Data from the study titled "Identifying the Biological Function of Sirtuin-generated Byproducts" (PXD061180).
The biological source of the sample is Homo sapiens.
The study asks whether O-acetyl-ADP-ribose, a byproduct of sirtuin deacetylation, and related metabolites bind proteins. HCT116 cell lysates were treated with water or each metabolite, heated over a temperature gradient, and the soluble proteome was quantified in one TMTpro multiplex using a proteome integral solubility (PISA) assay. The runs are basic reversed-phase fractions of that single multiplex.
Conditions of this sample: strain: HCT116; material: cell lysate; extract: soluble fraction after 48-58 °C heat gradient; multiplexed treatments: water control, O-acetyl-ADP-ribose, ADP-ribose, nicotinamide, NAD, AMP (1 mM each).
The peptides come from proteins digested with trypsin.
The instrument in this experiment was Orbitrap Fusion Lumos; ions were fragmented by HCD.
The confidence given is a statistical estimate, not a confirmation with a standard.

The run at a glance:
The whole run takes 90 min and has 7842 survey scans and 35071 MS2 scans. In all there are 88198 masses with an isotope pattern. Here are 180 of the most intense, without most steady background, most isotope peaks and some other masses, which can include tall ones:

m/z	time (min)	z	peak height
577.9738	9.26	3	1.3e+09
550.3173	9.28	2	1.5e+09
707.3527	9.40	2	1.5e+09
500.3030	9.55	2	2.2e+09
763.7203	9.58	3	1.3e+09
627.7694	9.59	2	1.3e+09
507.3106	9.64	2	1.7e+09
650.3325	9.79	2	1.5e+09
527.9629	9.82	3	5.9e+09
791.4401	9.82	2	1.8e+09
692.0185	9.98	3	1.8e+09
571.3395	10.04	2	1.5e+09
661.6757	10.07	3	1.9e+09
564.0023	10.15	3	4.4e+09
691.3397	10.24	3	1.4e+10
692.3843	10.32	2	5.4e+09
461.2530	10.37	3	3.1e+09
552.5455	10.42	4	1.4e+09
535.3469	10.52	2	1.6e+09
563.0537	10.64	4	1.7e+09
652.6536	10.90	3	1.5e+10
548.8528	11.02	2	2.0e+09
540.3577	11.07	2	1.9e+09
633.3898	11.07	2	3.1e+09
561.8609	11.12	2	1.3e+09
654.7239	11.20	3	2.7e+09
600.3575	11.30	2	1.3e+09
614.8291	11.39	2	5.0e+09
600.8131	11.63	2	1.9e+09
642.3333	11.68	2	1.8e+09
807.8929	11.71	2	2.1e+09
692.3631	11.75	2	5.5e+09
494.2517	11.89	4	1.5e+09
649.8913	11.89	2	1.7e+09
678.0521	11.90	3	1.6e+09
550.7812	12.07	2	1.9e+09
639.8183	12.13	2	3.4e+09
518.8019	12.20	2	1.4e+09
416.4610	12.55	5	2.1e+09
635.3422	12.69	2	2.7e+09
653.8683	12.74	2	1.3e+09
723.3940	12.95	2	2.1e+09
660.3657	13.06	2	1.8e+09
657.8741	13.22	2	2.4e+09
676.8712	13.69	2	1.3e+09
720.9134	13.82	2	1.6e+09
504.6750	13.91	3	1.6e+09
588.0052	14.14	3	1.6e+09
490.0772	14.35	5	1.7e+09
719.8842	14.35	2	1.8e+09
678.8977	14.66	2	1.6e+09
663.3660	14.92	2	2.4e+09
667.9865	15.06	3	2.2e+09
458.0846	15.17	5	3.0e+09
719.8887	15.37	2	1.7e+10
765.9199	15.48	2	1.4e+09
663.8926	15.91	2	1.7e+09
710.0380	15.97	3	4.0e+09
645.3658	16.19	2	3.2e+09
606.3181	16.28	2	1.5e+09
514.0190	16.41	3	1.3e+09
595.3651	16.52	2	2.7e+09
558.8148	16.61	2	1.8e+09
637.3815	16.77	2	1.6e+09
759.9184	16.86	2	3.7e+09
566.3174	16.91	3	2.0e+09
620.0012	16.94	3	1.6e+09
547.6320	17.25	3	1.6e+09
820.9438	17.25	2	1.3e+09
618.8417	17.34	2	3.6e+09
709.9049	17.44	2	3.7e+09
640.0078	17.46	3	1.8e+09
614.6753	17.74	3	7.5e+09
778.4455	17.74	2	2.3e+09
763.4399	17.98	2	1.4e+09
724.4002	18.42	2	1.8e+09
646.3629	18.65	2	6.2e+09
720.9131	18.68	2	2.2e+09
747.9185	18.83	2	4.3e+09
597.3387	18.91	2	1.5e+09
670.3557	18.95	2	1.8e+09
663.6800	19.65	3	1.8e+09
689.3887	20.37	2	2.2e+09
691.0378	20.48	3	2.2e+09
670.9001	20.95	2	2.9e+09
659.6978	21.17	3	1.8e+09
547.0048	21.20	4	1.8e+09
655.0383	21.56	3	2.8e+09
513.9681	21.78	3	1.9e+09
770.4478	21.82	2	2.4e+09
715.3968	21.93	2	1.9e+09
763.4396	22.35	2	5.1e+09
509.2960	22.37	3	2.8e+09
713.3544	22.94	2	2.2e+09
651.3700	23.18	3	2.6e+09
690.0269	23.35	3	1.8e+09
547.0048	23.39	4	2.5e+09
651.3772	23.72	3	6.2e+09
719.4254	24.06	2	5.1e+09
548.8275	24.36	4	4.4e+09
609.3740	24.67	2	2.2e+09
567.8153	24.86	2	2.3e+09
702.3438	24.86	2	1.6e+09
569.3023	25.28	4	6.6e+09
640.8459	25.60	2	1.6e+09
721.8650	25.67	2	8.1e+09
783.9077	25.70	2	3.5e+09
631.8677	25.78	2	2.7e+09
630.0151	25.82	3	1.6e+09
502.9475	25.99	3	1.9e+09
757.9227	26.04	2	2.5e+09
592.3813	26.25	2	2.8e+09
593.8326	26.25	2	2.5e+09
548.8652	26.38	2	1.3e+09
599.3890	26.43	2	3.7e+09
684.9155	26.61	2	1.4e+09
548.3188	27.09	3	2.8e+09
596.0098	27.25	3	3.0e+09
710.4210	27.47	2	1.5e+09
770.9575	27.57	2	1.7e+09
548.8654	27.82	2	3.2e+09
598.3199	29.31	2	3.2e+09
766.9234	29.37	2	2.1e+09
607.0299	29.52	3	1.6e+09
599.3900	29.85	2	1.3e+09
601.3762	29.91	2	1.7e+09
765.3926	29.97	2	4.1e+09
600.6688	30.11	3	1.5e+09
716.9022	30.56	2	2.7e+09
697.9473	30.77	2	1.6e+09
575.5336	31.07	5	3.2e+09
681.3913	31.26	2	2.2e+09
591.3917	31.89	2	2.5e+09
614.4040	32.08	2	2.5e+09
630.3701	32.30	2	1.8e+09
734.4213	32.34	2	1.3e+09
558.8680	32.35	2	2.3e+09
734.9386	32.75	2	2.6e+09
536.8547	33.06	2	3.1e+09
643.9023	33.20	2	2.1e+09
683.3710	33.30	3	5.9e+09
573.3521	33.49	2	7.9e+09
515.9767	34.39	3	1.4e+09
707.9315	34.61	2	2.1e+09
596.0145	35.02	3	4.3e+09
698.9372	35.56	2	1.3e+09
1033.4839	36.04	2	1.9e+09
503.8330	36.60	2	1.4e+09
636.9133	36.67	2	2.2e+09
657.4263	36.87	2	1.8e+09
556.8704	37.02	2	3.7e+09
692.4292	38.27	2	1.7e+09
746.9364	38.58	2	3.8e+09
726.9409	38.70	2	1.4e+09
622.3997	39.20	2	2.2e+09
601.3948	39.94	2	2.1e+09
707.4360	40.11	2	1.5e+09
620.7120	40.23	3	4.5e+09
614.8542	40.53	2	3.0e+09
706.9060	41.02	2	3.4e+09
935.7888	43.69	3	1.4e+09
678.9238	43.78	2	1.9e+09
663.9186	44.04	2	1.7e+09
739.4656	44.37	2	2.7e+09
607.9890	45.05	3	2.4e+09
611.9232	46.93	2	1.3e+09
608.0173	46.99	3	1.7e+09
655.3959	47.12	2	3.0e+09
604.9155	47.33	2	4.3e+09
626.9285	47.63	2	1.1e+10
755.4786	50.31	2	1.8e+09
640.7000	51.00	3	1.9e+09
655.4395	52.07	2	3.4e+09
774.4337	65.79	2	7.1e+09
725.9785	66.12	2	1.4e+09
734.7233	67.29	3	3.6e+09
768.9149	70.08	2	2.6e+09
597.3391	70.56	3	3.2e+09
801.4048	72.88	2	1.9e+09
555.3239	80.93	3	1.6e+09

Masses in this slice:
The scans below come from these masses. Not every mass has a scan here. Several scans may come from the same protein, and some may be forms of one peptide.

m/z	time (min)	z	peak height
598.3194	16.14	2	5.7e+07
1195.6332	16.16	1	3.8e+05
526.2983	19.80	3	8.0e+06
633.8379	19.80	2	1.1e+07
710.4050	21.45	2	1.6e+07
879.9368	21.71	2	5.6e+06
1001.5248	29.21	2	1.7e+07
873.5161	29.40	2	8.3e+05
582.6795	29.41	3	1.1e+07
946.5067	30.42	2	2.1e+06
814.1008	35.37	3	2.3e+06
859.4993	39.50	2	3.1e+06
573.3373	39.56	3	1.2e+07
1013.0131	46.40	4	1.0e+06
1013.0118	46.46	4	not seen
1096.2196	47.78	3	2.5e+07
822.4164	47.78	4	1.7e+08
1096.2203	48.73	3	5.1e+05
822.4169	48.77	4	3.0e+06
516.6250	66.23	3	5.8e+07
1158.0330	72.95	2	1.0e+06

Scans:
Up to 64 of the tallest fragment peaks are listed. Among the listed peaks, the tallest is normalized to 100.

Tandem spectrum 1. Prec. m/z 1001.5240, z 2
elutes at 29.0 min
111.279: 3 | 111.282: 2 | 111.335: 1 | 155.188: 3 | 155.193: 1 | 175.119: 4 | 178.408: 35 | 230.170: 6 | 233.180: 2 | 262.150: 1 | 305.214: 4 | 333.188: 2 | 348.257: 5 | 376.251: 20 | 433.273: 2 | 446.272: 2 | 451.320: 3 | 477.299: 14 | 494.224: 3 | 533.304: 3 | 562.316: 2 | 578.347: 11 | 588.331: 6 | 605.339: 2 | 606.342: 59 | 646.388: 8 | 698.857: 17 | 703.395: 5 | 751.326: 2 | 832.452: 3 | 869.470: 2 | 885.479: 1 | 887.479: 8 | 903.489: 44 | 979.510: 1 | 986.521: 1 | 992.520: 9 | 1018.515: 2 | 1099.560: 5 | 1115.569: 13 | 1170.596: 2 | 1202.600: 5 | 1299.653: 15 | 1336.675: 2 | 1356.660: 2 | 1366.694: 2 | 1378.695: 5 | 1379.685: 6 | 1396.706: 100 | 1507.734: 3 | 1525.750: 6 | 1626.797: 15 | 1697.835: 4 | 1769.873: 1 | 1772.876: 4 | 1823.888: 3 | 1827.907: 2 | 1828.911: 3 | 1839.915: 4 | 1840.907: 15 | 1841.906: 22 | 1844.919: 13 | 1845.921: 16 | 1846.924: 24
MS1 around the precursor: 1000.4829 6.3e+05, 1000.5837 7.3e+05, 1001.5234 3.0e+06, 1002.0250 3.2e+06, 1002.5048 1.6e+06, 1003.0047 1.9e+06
Best hit: (+304.21)-ATEPPSPDAGELSLASR (secure)
From: ATP-dependent RNA helicase SUPV3L1, mitochondrial (SUPV3L1, Q8IYB8)
Ion assignments: 175.119 [y1+] | 262.150 [y2+] | 305.214 [whole tag] | 333.188 [y3+] | 348.257 [a1+] | 376.251 [b1+] | 446.272 [y4+] | 477.299 [b2+] | 494.224 [internal-PPSPD] | 533.304 [y5+] | 578.347 [a3+] | 588.331 [b3-H2O+] | 606.342 [b3+] | 646.388 [y6+] | 698.857 [y14++] | 703.395 [b4+] | 832.452 [y8+] | 869.470 [b6-H2O+] | 885.479 [y9-H2O+] | 887.479 [b6+] | 903.489 [y9+] | 992.520 [precursor-H2O++] | 1018.515 [y10+] | 1099.560 [b8+] | 1115.569 [y11+] | 1170.596 [b9+] | 1202.600 [y12+] | 1299.653 [y13+] | 1356.660 [b11+] | 1378.695 [y14-H2O+] | 1379.685 [y14-NH3+] | 1396.706 [y14+] | 1507.734 [y15-H2O+] | 1525.750 [y15+] | 1626.797 [y16+]

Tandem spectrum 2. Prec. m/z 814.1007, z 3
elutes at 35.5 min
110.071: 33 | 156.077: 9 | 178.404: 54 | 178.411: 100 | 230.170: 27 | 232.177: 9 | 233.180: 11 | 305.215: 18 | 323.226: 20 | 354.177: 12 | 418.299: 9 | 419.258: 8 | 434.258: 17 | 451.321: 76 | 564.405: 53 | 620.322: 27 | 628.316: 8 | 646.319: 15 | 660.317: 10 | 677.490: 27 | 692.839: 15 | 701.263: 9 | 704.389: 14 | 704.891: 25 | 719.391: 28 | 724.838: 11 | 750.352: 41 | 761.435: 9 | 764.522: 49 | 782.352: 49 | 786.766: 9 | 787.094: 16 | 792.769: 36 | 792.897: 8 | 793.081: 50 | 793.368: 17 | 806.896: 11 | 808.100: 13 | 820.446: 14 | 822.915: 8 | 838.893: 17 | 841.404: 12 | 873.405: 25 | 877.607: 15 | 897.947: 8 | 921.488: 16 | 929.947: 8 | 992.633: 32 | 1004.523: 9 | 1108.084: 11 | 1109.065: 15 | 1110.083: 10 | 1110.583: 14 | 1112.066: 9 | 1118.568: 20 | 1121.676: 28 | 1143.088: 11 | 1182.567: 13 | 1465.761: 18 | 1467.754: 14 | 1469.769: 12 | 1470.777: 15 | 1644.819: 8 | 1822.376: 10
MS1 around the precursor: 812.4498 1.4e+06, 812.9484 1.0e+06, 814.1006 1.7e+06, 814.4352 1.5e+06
Best hit: (+304.21)-EGEVTTM(+15.99)NHEDLSLLK(+304.21) (secure)
From: ATP-dependent RNA helicase SUPV3L1, mitochondrial (SUPV3L1, Q8IYB8)
Ion assignments: 110.071 [H immonium] | 305.215 [whole tag] | 434.258 [b1+] | 451.321 [y1+] | 564.405 [y2+] | 620.322 [b3+] | 660.317 [b9++] | 677.490 [y3+] | 719.391 [b4+] | 724.838 [b10++] | 764.522 [y4+] | 782.352 [b11++] | 792.769 [precursor-CH4SO+++] | 808.100 [precursor-H2O+++] | 820.446 [b5+] | 838.893 [b12++] | 873.405 [b13-H2O++] | 877.607 [y5+] | 921.488 [b6+] | 929.947 [b14-H2O++] | 992.633 [y6+] | 1004.523 [b7-CH4SO+] | 1118.568 [b8-CH4SO+] | 1121.676 [y7+] | 1182.567 [b8+]

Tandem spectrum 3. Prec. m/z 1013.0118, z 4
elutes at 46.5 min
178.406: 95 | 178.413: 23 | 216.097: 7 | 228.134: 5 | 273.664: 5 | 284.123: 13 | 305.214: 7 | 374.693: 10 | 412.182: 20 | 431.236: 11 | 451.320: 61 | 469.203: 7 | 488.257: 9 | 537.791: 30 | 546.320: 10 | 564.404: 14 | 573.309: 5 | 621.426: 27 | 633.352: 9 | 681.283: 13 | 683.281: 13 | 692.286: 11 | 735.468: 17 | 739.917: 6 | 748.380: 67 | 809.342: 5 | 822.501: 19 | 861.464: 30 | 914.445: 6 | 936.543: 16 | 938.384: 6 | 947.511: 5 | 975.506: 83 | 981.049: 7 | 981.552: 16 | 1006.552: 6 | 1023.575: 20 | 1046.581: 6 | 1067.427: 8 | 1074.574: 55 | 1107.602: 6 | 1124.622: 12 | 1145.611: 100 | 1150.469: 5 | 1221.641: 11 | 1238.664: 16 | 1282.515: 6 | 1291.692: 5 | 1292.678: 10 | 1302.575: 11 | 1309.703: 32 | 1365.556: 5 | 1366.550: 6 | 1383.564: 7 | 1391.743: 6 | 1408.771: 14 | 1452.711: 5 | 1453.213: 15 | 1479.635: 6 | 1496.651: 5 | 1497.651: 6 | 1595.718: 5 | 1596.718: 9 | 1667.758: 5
Best hit: (+304.21)-PGSSDINVAPGEQGPDQEETNTLVANTSNSNGLK(+304.21) (secure)
From: Proton-coupled zinc antiporter SLC30A1 (SLC30A1, Q9Y6M5)
Ion assignments: 216.097 [internal-TN] | 228.134 [internal-IN] | 284.123 [internal-PGE] | 305.214 [whole tag] | 412.182 [internal-PGEQ] | 451.320 [y1+] | 469.203 [internal-PGEQG] | 546.320 [b3+] | 564.404 [y2+] | 621.426 [y3+] | 633.352 [b4+] | 735.468 [y4+] | 748.380 [b5+] | 822.501 [y5+] | 861.464 [b6+] | 936.543 [y6+] | 947.511 [a7+] | 975.506 [b7+] | 1006.552 [y7-NH3+] | 1023.575 [y7+] | 1046.581 [a8+] | 1074.574 [b8+] | 1107.602 [y8-NH3+] | 1124.622 [y8+] | 1145.611 [b9+] | 1221.641 [y9-NH3+] | 1238.664 [y9+] | 1291.692 [y10-H2O+] | 1292.678 [y10-NH3+] | 1309.703 [y10+] | 1391.743 [y11-NH3+] | 1408.771 [y11+] | 1452.711 [y25++] | 1453.213 [y25++ isotope]

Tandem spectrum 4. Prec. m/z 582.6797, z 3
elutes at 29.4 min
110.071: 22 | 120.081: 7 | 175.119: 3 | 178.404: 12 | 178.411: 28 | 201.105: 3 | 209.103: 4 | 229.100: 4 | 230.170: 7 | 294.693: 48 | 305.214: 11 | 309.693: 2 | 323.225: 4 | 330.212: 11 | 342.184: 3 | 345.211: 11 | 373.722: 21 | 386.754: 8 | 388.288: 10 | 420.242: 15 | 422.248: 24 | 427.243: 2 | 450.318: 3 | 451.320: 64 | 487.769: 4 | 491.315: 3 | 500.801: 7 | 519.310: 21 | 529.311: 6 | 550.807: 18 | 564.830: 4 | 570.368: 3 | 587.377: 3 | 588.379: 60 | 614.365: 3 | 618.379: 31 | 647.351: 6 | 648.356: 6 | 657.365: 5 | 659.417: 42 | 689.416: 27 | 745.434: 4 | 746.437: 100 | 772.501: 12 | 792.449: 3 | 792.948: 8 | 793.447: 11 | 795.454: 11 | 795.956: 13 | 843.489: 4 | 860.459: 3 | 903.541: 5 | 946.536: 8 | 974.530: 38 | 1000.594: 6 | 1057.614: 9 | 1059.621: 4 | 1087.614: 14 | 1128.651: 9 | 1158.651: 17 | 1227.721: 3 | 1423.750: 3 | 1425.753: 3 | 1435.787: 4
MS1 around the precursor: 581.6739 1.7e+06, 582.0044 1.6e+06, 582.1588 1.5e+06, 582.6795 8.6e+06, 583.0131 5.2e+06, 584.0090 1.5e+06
Best hit: (+304.21)-DVVAGPMLAHK(+304.21) (secure)
From: Dihydrolipoyl dehydrogenase, mitochondrial (DLD, P09622)
Ion assignments: 110.071 [H immonium] | 201.105 [internal-PM-CO] | 209.103 [internal-AH] | 229.100 [internal-PM] | 294.693 [y2++] | 305.214 [whole tag] | 330.212 [y3++] | 342.184 [internal-PML] | 386.754 [y4++] | 420.242 [b1+] | 451.320 [y1+] | 491.315 [a2+] | 500.801 [y6++] | 519.310 [b2+] | 529.311 [y7++] | 564.830 [y8++] | 570.368 [y2-H2O+] | 588.379 [y2+] | 614.365 [y9++] | 618.379 [b3+] | 648.356 [b10++] | 659.417 [y3+] | 689.416 [b4+] | 746.437 [b5+] | 772.501 [y4+] | 843.489 [b6+] | 903.541 [y5+] | 946.536 [a7+] | 974.530 [b7+] | 1000.594 [y6+] | 1057.614 [y7+] | 1059.621 [a8+] | 1087.614 [b8+] | 1128.651 [y8+] | 1158.651 [b9+] | 1227.721 [y9+]

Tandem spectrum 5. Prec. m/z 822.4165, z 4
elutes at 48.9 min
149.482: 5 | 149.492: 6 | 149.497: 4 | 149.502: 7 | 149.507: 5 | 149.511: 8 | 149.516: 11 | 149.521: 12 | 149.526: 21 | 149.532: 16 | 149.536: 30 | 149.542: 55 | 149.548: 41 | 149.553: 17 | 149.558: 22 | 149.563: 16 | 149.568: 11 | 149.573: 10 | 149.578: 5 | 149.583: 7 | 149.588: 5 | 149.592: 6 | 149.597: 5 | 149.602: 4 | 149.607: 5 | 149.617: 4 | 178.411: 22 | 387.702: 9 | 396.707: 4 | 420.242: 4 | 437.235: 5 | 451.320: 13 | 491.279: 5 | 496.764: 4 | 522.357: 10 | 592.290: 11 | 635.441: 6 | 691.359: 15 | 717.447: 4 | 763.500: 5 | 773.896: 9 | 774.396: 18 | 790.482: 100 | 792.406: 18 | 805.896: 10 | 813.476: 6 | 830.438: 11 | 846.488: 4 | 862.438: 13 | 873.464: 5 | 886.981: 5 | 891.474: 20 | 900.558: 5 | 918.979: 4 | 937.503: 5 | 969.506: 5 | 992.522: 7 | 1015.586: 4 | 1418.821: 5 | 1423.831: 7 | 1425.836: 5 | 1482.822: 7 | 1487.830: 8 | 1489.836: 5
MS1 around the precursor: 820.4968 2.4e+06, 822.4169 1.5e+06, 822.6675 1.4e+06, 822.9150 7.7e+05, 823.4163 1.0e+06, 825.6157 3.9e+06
Best hit: (+304.21)-DGDVTVTNDGATILSM(+15.99)M(+15.99)DVDHQIAK(+304.21) (secure)
From: T-complex protein 1 subunit epsilon (CCT5, P48643)
Ion assignments: 420.242 [b1+] | 451.320 [y1+] | 522.357 [y2+] | 592.290 [b3+] | 635.441 [y3+] | 691.359 [b4+] | 763.500 [y4+] | 773.896 [y11-CH4SO++] | 774.396 [b5-H2O+] | 792.406 [b5+] | 805.896 [y11++] | 830.438 [y12-CH4SO++] | 862.438 [y12++] | 873.464 [b6-H2O+] | 886.981 [y13-CH4SO++] | 891.474 [b6+] | 900.558 [y5+] | 918.979 [y13++] | 937.503 [y14-CH4SO++] | 969.506 [y14++] | 992.522 [b7+] | 1015.586 [y6+]

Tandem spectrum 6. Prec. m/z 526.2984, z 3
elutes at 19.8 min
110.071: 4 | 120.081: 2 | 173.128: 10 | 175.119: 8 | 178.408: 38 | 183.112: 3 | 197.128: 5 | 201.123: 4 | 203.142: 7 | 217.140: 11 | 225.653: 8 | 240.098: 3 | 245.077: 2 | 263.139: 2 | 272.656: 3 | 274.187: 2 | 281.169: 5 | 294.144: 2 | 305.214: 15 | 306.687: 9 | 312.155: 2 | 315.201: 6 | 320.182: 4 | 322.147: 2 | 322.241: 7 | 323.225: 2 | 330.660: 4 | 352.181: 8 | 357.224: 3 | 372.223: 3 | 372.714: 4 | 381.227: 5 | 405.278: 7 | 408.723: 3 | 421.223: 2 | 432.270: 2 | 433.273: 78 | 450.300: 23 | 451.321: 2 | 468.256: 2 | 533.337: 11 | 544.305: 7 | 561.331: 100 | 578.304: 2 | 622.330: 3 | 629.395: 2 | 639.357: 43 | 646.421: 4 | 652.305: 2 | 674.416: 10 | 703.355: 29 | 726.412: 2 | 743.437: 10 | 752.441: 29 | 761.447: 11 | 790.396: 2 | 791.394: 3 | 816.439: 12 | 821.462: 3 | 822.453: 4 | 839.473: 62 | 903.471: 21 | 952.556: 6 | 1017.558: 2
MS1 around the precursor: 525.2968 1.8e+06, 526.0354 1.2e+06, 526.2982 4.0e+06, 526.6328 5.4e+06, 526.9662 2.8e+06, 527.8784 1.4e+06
Best hit: (+304.21)-QQISLAT(-18.01)QM(+15.99)VR (probable)
From: T-complex protein 1 subunit epsilon (CCT5, P48643)
Ion assignments: 173.128 [internal-IS-CO] | 175.119 [y1+] | 183.112 [internal-IS-H2O] | 201.123 [internal-IS] | 274.187 [y2+] | 305.214 [whole tag] | 320.182 [y6-CH4SO++] | 352.181 [y6++] | 357.224 [y3-CH4SO+] | 405.278 [a1+] | 408.723 [y7++] | 421.223 [y3+] | 433.273 [b1+] | 533.337 [a2+] | 544.305 [b2-NH3+] | 561.331 [b2+] | 639.357 [y6-CH4SO+] | 646.421 [a3+] | 674.416 [b3+] | 703.355 [y6+] | 743.437 [b4-H2O+] | 752.441 [y7-CH4SO+] | 761.447 [b4+] | 816.439 [y7+] | 839.473 [y8-CH4SO+] | 903.471 [y8+] | 952.556 [y9-CH4SO+]

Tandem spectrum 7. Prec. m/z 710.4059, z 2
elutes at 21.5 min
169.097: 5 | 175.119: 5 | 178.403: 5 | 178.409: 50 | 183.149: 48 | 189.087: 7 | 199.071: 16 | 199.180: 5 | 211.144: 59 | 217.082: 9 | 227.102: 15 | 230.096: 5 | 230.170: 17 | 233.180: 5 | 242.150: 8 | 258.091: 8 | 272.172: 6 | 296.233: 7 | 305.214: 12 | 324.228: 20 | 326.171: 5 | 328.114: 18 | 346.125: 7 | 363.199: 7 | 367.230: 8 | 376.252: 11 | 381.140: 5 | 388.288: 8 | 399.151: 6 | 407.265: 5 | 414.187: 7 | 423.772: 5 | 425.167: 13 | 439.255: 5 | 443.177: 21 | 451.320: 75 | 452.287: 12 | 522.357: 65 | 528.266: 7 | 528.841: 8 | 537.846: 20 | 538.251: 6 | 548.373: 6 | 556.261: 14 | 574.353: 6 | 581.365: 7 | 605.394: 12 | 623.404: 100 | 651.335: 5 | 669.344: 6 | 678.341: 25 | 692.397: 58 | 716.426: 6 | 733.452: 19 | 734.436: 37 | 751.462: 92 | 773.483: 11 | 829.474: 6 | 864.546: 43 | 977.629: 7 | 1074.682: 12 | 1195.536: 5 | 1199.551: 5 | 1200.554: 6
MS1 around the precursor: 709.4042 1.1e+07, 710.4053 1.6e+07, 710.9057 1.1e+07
Best hit: DTEPLIQTAK(+304.21) (secure)
From: T-complex protein 1 subunit epsilon (CCT5, P48643)
Ion assignments: 183.149 [internal-PL-CO] | 189.087 [a2+] | 199.071 [b2-H2O+] | 211.144 [internal-PL] | 217.082 [b2+] | 227.102 [internal-EP] | 242.150 [internal-IQ] | 305.214 [whole tag] | 324.228 [internal-PLI] | 328.114 [b3-H2O+] | 346.125 [b3+] | 423.772 [y5-H2O++] | 425.167 [b4-H2O+] | 443.177 [b4+] | 451.320 [y1+] | 452.287 [internal-PLIQ] | 522.357 [y2+] | 528.266 [a5+] | 528.841 [y7-H2O++] | 537.846 [y7++] | 538.251 [b5-H2O+] | 556.261 [b5+] | 605.394 [y3-H2O+] | 623.404 [y3+] | 651.335 [b6-H2O+] | 669.344 [b6+] | 733.452 [y4-H2O+] | 734.436 [y4-NH3+] | 751.462 [y4+] | 864.546 [y5+] | 977.629 [y6+] | 1074.682 [y7+]

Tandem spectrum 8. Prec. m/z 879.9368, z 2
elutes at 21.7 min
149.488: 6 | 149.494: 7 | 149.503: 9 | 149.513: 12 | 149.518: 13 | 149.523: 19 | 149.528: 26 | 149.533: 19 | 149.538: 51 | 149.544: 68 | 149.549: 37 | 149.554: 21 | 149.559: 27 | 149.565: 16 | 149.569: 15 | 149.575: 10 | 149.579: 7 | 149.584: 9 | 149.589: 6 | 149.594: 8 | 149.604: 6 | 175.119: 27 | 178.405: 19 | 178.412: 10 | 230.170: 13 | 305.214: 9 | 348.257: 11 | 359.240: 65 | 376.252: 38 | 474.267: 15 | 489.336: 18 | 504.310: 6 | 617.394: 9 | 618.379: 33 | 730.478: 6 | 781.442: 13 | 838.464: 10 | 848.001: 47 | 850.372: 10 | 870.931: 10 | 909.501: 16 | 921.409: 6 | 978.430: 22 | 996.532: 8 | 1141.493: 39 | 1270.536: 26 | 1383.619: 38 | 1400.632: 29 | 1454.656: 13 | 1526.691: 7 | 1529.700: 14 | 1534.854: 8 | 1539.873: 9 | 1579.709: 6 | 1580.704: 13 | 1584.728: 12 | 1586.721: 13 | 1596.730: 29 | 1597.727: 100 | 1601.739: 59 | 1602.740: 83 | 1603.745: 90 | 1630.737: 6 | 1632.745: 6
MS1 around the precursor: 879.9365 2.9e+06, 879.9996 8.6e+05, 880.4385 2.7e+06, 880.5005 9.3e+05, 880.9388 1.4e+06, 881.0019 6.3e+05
Best hit: (+304.21)-ALEYGASC(+57.02)EDIAR (secure)
From: Dihydrolipoyl dehydrogenase, mitochondrial (DLD, P09622)
Ion assignments: 175.119 [y1+] | 305.214 [whole tag] | 348.257 [a1+] | 359.240 [y3+] | 376.252 [b1+] | 474.267 [y4+] | 489.336 [b2+] | 618.379 [b3+] | 781.442 [b4+] | 838.464 [b5+] | 850.372 [y7+] | 870.931 [precursor-H2O++] | 909.501 [b6+] | 921.409 [y8+] | 978.430 [y9+] | 996.532 [b7+] | 1141.493 [y10+] | 1270.536 [y11+] | 1383.619 [y12+] | 1400.632 [b10+]

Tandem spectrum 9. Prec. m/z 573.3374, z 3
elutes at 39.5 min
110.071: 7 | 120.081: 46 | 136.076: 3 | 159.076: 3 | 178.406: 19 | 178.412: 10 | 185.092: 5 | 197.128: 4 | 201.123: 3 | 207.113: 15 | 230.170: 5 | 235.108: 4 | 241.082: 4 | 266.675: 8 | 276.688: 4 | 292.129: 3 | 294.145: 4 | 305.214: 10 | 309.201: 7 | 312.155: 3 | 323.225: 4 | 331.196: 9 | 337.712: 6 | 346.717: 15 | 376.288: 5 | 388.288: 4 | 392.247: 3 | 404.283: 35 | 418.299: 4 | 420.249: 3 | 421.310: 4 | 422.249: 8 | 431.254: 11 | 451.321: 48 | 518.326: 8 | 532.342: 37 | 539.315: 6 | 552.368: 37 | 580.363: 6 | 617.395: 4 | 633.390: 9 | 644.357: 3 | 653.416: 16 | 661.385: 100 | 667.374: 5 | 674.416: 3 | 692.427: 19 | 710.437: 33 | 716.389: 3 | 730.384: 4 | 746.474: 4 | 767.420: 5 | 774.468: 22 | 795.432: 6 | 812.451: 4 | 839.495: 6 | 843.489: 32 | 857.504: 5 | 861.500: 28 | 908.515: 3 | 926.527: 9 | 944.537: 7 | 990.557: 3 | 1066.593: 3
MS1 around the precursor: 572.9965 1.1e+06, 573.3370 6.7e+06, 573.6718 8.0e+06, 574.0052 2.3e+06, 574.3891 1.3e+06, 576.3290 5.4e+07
Best hit: (+304.21)-VQEISFGTTK(+304.21) (secure)
From: T-complex protein 1 subunit epsilon (CCT5, P48643)
Ion assignments: 120.081 [F immonium] | 159.076 [internal-GT] | 201.123 [internal-IS] | 207.113 [internal-SF-CO] | 235.108 [internal-SF] | 276.688 [y2++] | 292.129 [internal-SFG] | 305.214 [whole tag] | 346.717 [y4-H2O++] | 376.288 [a1+] | 404.283 [b1+] | 420.249 [y5-H2O++] | 451.321 [y1+] | 532.342 [b2+] | 552.368 [y2+] | 633.390 [a3+] | 644.357 [b3-NH3+] | 653.416 [y3+] | 661.385 [b3+] | 692.427 [y4-H2O+] | 710.437 [y4+] | 746.474 [a4+] | 774.468 [b4+] | 839.495 [y5-H2O+] | 843.489 [b5-H2O+] | 857.504 [y5+] | 861.500 [b5+] | 926.527 [y6-H2O+] | 944.537 [y6+] | 990.557 [b6-H2O+]

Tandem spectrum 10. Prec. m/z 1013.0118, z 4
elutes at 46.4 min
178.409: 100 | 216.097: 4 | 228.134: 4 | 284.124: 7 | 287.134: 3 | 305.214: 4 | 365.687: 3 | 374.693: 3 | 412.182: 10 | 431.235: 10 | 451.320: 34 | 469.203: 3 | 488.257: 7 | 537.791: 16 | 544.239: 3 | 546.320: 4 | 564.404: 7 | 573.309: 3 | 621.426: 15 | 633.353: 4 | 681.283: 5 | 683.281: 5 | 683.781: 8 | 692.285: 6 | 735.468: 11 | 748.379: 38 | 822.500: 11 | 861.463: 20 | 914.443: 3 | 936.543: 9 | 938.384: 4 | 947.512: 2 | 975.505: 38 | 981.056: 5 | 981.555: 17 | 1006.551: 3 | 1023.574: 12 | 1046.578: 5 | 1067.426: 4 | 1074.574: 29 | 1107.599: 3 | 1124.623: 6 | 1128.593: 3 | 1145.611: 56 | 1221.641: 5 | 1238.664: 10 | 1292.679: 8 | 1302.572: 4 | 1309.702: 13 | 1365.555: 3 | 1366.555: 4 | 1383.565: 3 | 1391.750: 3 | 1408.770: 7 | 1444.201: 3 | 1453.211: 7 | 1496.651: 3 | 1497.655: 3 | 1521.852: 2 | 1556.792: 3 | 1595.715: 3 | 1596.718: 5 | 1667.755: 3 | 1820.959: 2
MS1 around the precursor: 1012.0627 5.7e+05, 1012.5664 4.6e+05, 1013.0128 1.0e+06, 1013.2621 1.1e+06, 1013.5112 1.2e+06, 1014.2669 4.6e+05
The same precursor as scan 3 and at about the same time. Recurring here: that scan's y4+, y5+, y6+, y7+, y8+, y9+, y10+ and y11+.
Best hit: (+304.21)-PGSSDINVAPGEQGPDQEETNTLVANTSNSNGLK(+304.21) (secure)
From: Proton-coupled zinc antiporter SLC30A1 (SLC30A1, Q9Y6M5)
Ion assignments: 216.097 [internal-TN] | 228.134 [internal-IN] | 284.124 [internal-PGE] | 287.134 [internal-ANT] | 305.214 [whole tag] | 412.182 [internal-PGEQ] | 451.320 [y1+] | 469.203 [internal-PGEQG] | 546.320 [b3+] | 564.404 [y2+] | 621.426 [y3+] | 633.353 [b4+] | 735.468 [y4+] | 748.379 [b5+] | 822.500 [y5+] | 861.463 [b6+] | 936.543 [y6+] | 947.512 [a7+] | 975.505 [b7+] | 1006.551 [y7-NH3+] | 1023.574 [y7+] | 1046.578 [a8+] | 1074.574 [b8+] | 1107.599 [y8-NH3+] | 1124.623 [y8+] | 1128.593 [b9-NH3+] | 1145.611 [b9+] | 1221.641 [y9-NH3+] | 1238.664 [y9+] | 1292.679 [y10-NH3+] | 1309.702 [y10+] | 1391.750 [y11-NH3+] | 1408.770 [y11+] | 1444.201 [y25-NH3++] | 1521.852 [y12+] | 1556.792 [b13+] | 1820.959 [y15-NH3+]

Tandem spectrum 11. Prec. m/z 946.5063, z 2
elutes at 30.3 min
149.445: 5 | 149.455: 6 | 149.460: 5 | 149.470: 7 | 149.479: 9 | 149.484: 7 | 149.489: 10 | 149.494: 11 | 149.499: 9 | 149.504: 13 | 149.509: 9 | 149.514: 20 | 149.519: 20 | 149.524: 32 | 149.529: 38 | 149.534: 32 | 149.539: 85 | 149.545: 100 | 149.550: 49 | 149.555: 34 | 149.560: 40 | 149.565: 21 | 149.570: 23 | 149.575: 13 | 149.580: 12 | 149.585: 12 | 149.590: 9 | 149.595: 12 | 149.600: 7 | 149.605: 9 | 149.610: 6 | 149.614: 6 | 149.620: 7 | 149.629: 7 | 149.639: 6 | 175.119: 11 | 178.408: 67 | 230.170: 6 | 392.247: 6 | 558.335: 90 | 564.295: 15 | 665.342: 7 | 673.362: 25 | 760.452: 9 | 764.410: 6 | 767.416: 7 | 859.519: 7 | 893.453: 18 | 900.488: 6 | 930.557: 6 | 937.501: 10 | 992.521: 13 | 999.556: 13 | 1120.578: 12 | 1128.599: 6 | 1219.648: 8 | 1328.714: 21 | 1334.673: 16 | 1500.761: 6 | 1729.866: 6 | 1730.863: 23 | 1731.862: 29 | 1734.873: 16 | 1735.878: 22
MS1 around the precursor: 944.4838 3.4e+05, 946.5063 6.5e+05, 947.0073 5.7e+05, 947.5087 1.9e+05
Best hit: (+304.21)-SGDTVEVQVN(+0.98)GNLVR (secure)
From: Proton-coupled zinc antiporter SLC30A1 (SLC30A1, Q9Y6M5)
Ion assignments: 175.119 [y1+] | 392.247 [b1+] | 558.335 [y5+] | 564.295 [b3+] | 665.342 [b4+] | 673.362 [y6+] | 764.410 [b5+] | 893.453 [b6+] | 900.488 [y8+] | 937.501 [precursor-H2O++] | 992.521 [b7+] | 999.556 [y9+] | 1120.578 [b8+] | 1128.599 [y10+] | 1219.648 [b9+] | 1328.714 [y12+] | 1334.673 [b10+] | 1500.761 [y14+]

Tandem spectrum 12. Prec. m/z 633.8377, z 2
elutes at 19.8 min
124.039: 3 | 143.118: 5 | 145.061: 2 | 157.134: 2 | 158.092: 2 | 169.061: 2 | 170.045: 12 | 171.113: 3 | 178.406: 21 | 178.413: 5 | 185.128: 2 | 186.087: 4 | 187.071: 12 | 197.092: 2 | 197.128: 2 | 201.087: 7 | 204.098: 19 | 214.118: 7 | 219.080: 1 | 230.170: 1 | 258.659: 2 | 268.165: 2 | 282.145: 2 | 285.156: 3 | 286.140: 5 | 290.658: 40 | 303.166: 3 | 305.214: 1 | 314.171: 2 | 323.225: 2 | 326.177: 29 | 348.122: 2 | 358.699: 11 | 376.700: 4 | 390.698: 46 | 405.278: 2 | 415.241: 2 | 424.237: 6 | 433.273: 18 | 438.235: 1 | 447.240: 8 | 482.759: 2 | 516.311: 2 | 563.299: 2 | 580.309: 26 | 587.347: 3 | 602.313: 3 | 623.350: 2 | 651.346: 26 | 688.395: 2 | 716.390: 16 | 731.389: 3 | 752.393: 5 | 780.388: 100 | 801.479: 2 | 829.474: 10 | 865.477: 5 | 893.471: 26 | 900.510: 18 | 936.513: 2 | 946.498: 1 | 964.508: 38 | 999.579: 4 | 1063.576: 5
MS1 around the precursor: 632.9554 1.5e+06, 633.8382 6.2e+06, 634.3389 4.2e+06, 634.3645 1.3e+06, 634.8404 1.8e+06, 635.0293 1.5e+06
Best hit: (+304.21)-QM(+15.99)AEIAVNA (secure)
From: T-complex protein 1 subunit epsilon (CCT5, P48643)
Ion assignments: 143.118 [internal-AV-CO] | 157.134 [internal-IA-CO] | 171.113 [internal-AV] | 185.128 [internal-IA] | 186.087 [y2-H2O+] | 187.071 [y2-NH3+] | 201.087 [internal-AE] | 204.098 [y2+] | 214.118 [internal-VN] | 219.080 [internal-M(+15.99)A] | 285.156 [y3-H2O+] | 286.140 [y3-NH3+] | 303.166 [y3+] | 305.214 [whole tag] | 314.171 [internal-AEI] | 348.122 [internal-M(+15.99)AE] | 405.278 [a1+] | 433.273 [b1+] | 516.311 [b2-CH4SO+] | 580.309 [b2+] | 587.347 [b3-CH4SO+] | 623.350 [a3+] | 651.346 [b3+] | 716.390 [b4-CH4SO+] | 752.393 [a4+] | 780.388 [b4+] | 829.474 [b5-CH4SO+] | 865.477 [a5+] | 893.471 [b5+] | 900.510 [b6-CH4SO+] | 936.513 [a6+] | 946.498 [b6-H2O+] | 964.508 [b6+] | 999.579 [b7-CH4SO+] | 1063.576 [b7+]

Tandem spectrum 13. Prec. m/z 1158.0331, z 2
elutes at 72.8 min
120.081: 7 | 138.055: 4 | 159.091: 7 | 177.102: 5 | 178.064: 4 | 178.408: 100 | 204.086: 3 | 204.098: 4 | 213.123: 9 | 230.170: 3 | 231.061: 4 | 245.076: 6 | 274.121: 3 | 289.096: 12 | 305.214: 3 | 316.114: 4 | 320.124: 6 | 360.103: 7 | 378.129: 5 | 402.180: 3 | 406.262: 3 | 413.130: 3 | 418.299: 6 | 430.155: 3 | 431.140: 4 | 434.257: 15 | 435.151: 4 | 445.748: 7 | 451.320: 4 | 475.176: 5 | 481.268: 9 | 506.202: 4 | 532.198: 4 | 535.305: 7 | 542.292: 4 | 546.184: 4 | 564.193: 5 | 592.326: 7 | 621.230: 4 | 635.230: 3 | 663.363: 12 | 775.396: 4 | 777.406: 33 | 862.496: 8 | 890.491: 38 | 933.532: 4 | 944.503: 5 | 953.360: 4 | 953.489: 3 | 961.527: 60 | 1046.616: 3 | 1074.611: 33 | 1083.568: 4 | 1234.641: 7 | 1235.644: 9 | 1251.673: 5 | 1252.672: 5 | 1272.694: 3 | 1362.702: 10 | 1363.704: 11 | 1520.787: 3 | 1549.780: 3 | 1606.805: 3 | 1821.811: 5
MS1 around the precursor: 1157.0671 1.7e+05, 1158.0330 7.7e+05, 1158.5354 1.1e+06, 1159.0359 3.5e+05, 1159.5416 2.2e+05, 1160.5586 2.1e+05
Best hit: (+304.21)-ETGANLAIC(+57.02)QWGFDDEAN (secure)
From: T-complex protein 1 subunit epsilon (CCT5, P48643)
Ion assignments: 120.081 [F immonium] | 159.091 [W immonium] | 204.098 [y2+] | 231.061 [internal-DD] | 245.076 [internal-DE] | 274.121 [internal-IC(+57.02)] | 289.096 [internal-C(+57.02)Q] | 305.214 [whole tag] | 316.114 [y3-NH3+] | 320.124 [internal-GFD] | 360.103 [internal-DDE] | 378.129 [internal-FDD] | 402.180 [internal-IC(+57.02)Q] | 406.262 [a1+] | 430.155 [y4-H2O+] | 431.140 [y4-NH3+] | 434.257 [b1+] | 435.151 [internal-GFDD] | 475.176 [internal-C(+57.02)QW] | 506.202 [internal-WGFD] | 532.198 [internal-C(+57.02)QWG] | 535.305 [b2+] | 592.326 [b3+] | 663.363 [b4+] | 777.406 [b5+] | 862.496 [a6+] | 890.491 [b6+] | 933.532 [a7+] | 944.503 [b7-NH3+] | 953.360 [y8+] | 961.527 [b7+] | 1046.616 [a8+] | 1074.611 [b8+] | 1234.641 [b9+] | 1235.644 [b9+ isotope] | 1362.702 [b10+] | 1363.704 [b10+ isotope]

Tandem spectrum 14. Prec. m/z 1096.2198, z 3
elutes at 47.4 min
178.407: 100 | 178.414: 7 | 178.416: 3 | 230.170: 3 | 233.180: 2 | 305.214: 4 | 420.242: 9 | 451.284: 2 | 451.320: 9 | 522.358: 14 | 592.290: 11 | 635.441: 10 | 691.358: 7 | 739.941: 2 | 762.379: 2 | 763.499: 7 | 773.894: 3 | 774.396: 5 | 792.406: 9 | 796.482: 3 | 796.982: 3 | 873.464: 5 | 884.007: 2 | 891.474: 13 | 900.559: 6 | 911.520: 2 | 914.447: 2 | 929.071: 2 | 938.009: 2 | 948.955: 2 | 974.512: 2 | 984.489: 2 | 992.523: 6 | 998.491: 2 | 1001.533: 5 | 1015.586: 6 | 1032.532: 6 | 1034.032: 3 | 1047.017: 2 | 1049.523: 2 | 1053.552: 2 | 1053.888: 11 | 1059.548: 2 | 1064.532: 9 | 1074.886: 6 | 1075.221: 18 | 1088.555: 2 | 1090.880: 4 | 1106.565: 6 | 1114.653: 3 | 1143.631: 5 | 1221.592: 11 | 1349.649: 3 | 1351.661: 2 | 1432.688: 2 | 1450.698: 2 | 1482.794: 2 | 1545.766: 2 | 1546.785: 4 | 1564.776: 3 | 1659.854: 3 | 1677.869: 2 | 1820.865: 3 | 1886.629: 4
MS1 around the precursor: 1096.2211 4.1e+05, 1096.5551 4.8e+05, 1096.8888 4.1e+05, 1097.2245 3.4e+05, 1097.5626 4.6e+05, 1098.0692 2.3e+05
Same neutral mass as scan 5, in a different charge state, but 2 min earlier. Shared peaks include that scan's b6+, b7+, y1+, y2+, y3+, y4+, y5+ and y6+.
Best hit: (+304.21)-DGDVTVTNDGATILSM(+15.99)M(+15.99)DVDHQIAK(+304.21) (secure)
From: T-complex protein 1 subunit epsilon (CCT5, P48643)
Ion assignments: 305.214 [whole tag] | 420.242 [b1+] | 451.320 [y1+] | 522.358 [y2+] | 592.290 [b3+] | 635.441 [y3+] | 691.358 [b4+] | 762.379 [y10++] | 763.499 [y4+] | 774.396 [b5-H2O+] | 792.406 [b5+] | 873.464 [b6-H2O+] | 891.474 [b6+] | 900.559 [y5+] | 974.512 [b7-H2O+] | 992.523 [b7+] | 1015.586 [y6+] | 1074.886 [precursor-CH4SO+++] | 1075.221 [precursor-CH4SO+++ isotope] | 1088.555 [b8-H2O+] | 1106.565 [b8+] | 1114.653 [y7+] | 1221.592 [b9+] | 1349.649 [b11+] | 1432.688 [b12-H2O+] | 1450.698 [b12+] | 1545.766 [b13-H2O+] | 1546.785 [y11-CH4SO+] | 1659.854 [b14-NH3+]

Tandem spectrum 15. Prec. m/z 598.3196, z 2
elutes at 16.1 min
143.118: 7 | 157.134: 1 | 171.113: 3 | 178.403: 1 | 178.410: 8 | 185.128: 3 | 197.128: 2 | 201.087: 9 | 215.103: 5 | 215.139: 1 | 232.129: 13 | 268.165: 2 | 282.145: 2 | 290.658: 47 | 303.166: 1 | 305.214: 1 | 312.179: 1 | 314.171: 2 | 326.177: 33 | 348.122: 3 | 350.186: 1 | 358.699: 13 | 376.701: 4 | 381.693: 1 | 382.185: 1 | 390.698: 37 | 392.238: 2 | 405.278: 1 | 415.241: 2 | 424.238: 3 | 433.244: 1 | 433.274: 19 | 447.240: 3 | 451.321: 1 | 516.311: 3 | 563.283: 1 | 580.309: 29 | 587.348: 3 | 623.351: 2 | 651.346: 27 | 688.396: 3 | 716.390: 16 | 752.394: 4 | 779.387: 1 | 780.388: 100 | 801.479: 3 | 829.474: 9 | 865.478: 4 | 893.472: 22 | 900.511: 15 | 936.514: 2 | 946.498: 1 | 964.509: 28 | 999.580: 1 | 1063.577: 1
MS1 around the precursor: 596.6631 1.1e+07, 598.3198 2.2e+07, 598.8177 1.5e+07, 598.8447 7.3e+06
Compared with scan 12, this peptide measures about 71.04 Da lighter. The peaks in common include that scan's b1+, b2+, b3+, b4+, b5+, b6+ and b7+. Shifted by that mass: that scan's y3+ to 232.129 (y2+ here).
Best hit: (+304.21)-QM(+15.99)AEIAVN (secure)
From: T-complex protein 1 subunit epsilon (CCT5, P48643)
Ion assignments: 143.118 [internal-AV-CO] | 157.134 [internal-IA-CO] | 171.113 [internal-AV] | 185.128 [internal-IA] | 201.087 [internal-AE] | 215.103 [y2-NH3+] | 232.129 [y2+] | 303.166 [y3+] | 305.214 [whole tag] | 314.171 [internal-AEI] | 348.122 [internal-M(+15.99)AE] | 405.278 [a1+] | 433.274 [b1+] | 516.311 [b2-CH4SO+] | 563.283 [b2-NH3+] | 580.309 [b2+] | 587.348 [b3-CH4SO+] | 623.351 [a3+] | 651.346 [b3+] | 716.390 [b4-CH4SO+] | 752.394 [a4+] | 780.388 [b4+] | 829.474 [b5-CH4SO+] | 865.478 [a5+] | 893.472 [b5+] | 900.511 [b6-CH4SO+] | 936.514 [a6+] | 946.498 [b6-H2O+] | 964.509 [b6+] | 999.580 [b7-CH4SO+] | 1063.577 [b7+]

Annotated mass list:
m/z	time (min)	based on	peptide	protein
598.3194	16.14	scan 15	(+304.21)-QM(+15.99)AEIAVN	CCT5
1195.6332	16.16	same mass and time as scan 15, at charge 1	(+304.21)-QM(+15.99)AEIAVN	CCT5
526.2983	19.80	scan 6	(+304.21)-QQISLAT(-18.01)QM(+15.99)VR	CCT5
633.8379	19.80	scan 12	(+304.21)-QM(+15.99)AEIAVNA	CCT5
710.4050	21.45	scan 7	DTEPLIQTAK(+304.21)	CCT5
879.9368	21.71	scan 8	(+304.21)-ALEYGASC(+57.02)EDIAR	DLD
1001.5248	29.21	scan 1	(+304.21)-ATEPPSPDAGELSLASR	SUPV3L1
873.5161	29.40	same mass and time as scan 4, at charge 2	(+304.21)-DVVAGPMLAHK(+304.21)	DLD
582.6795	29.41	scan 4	(+304.21)-DVVAGPMLAHK(+304.21)	DLD
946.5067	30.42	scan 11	(+304.21)-SGDTVEVQVN(+0.98)GNLVR	SLC30A1
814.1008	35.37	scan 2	(+304.21)-EGEVTTM(+15.99)NHEDLSLLK(+304.21)	SUPV3L1
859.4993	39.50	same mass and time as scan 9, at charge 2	(+304.21)-VQEISFGTTK(+304.21)	CCT5
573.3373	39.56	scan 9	(+304.21)-VQEISFGTTK(+304.21)	CCT5
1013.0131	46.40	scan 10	(+304.21)-PGSSDINVAPGEQGPDQEETNTLVANTSNSNGLK(+304.21)	SLC30A1
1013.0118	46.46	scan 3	(+304.21)-PGSSDINVAPGEQGPDQEETNTLVANTSNSNGLK(+304.21)	SLC30A1
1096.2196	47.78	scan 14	(+304.21)-DGDVTVTNDGATILSM(+15.99)M(+15.99)DVDHQIAK(+304.21)	CCT5
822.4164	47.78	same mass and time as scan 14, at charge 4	(+304.21)-DGDVTVTNDGATILSM(+15.99)M(+15.99)DVDHQIAK(+304.21)	CCT5
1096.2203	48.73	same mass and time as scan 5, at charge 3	(+304.21)-DGDVTVTNDGATILSM(+15.99)M(+15.99)DVDHQIAK(+304.21)	CCT5
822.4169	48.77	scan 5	(+304.21)-DGDVTVTNDGATILSM(+15.99)M(+15.99)DVDHQIAK(+304.21)	CCT5
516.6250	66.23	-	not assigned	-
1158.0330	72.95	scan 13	(+304.21)-ETGANLAIC(+57.02)QWGFDDEAN	CCT5

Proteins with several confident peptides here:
- Scans 1 and 2: 2 peptides of ATP-dependent RNA helicase SUPV3L1, mitochondrial (SUPV3L1, Q8IYB8). These scans cover residues 480-495 and 720-736 of its 786 residues.
- Scans 3, 10 and 11: 2 peptides of Proton-coupled zinc antiporter SLC30A1 (SLC30A1, Q9Y6M5). These scans cover residues 170-203 and 214-228 of its 507 residues.
- Scans 4 and 8: 2 peptides of Dihydrolipoyl dehydrogenase, mitochondrial (DLD, P09622). These scans cover residues 355-365 and 470-482 of its 509 residues.
- Scans 5, 6, 7, 9, 12, 13, 14 and 15: 7 peptides of T-complex protein 1 subunit epsilon (CCT5, P48643). These scans cover residues 65-89, 161-170, 184-192, 294-311, 359-368 and 515-525 of its 541 residues.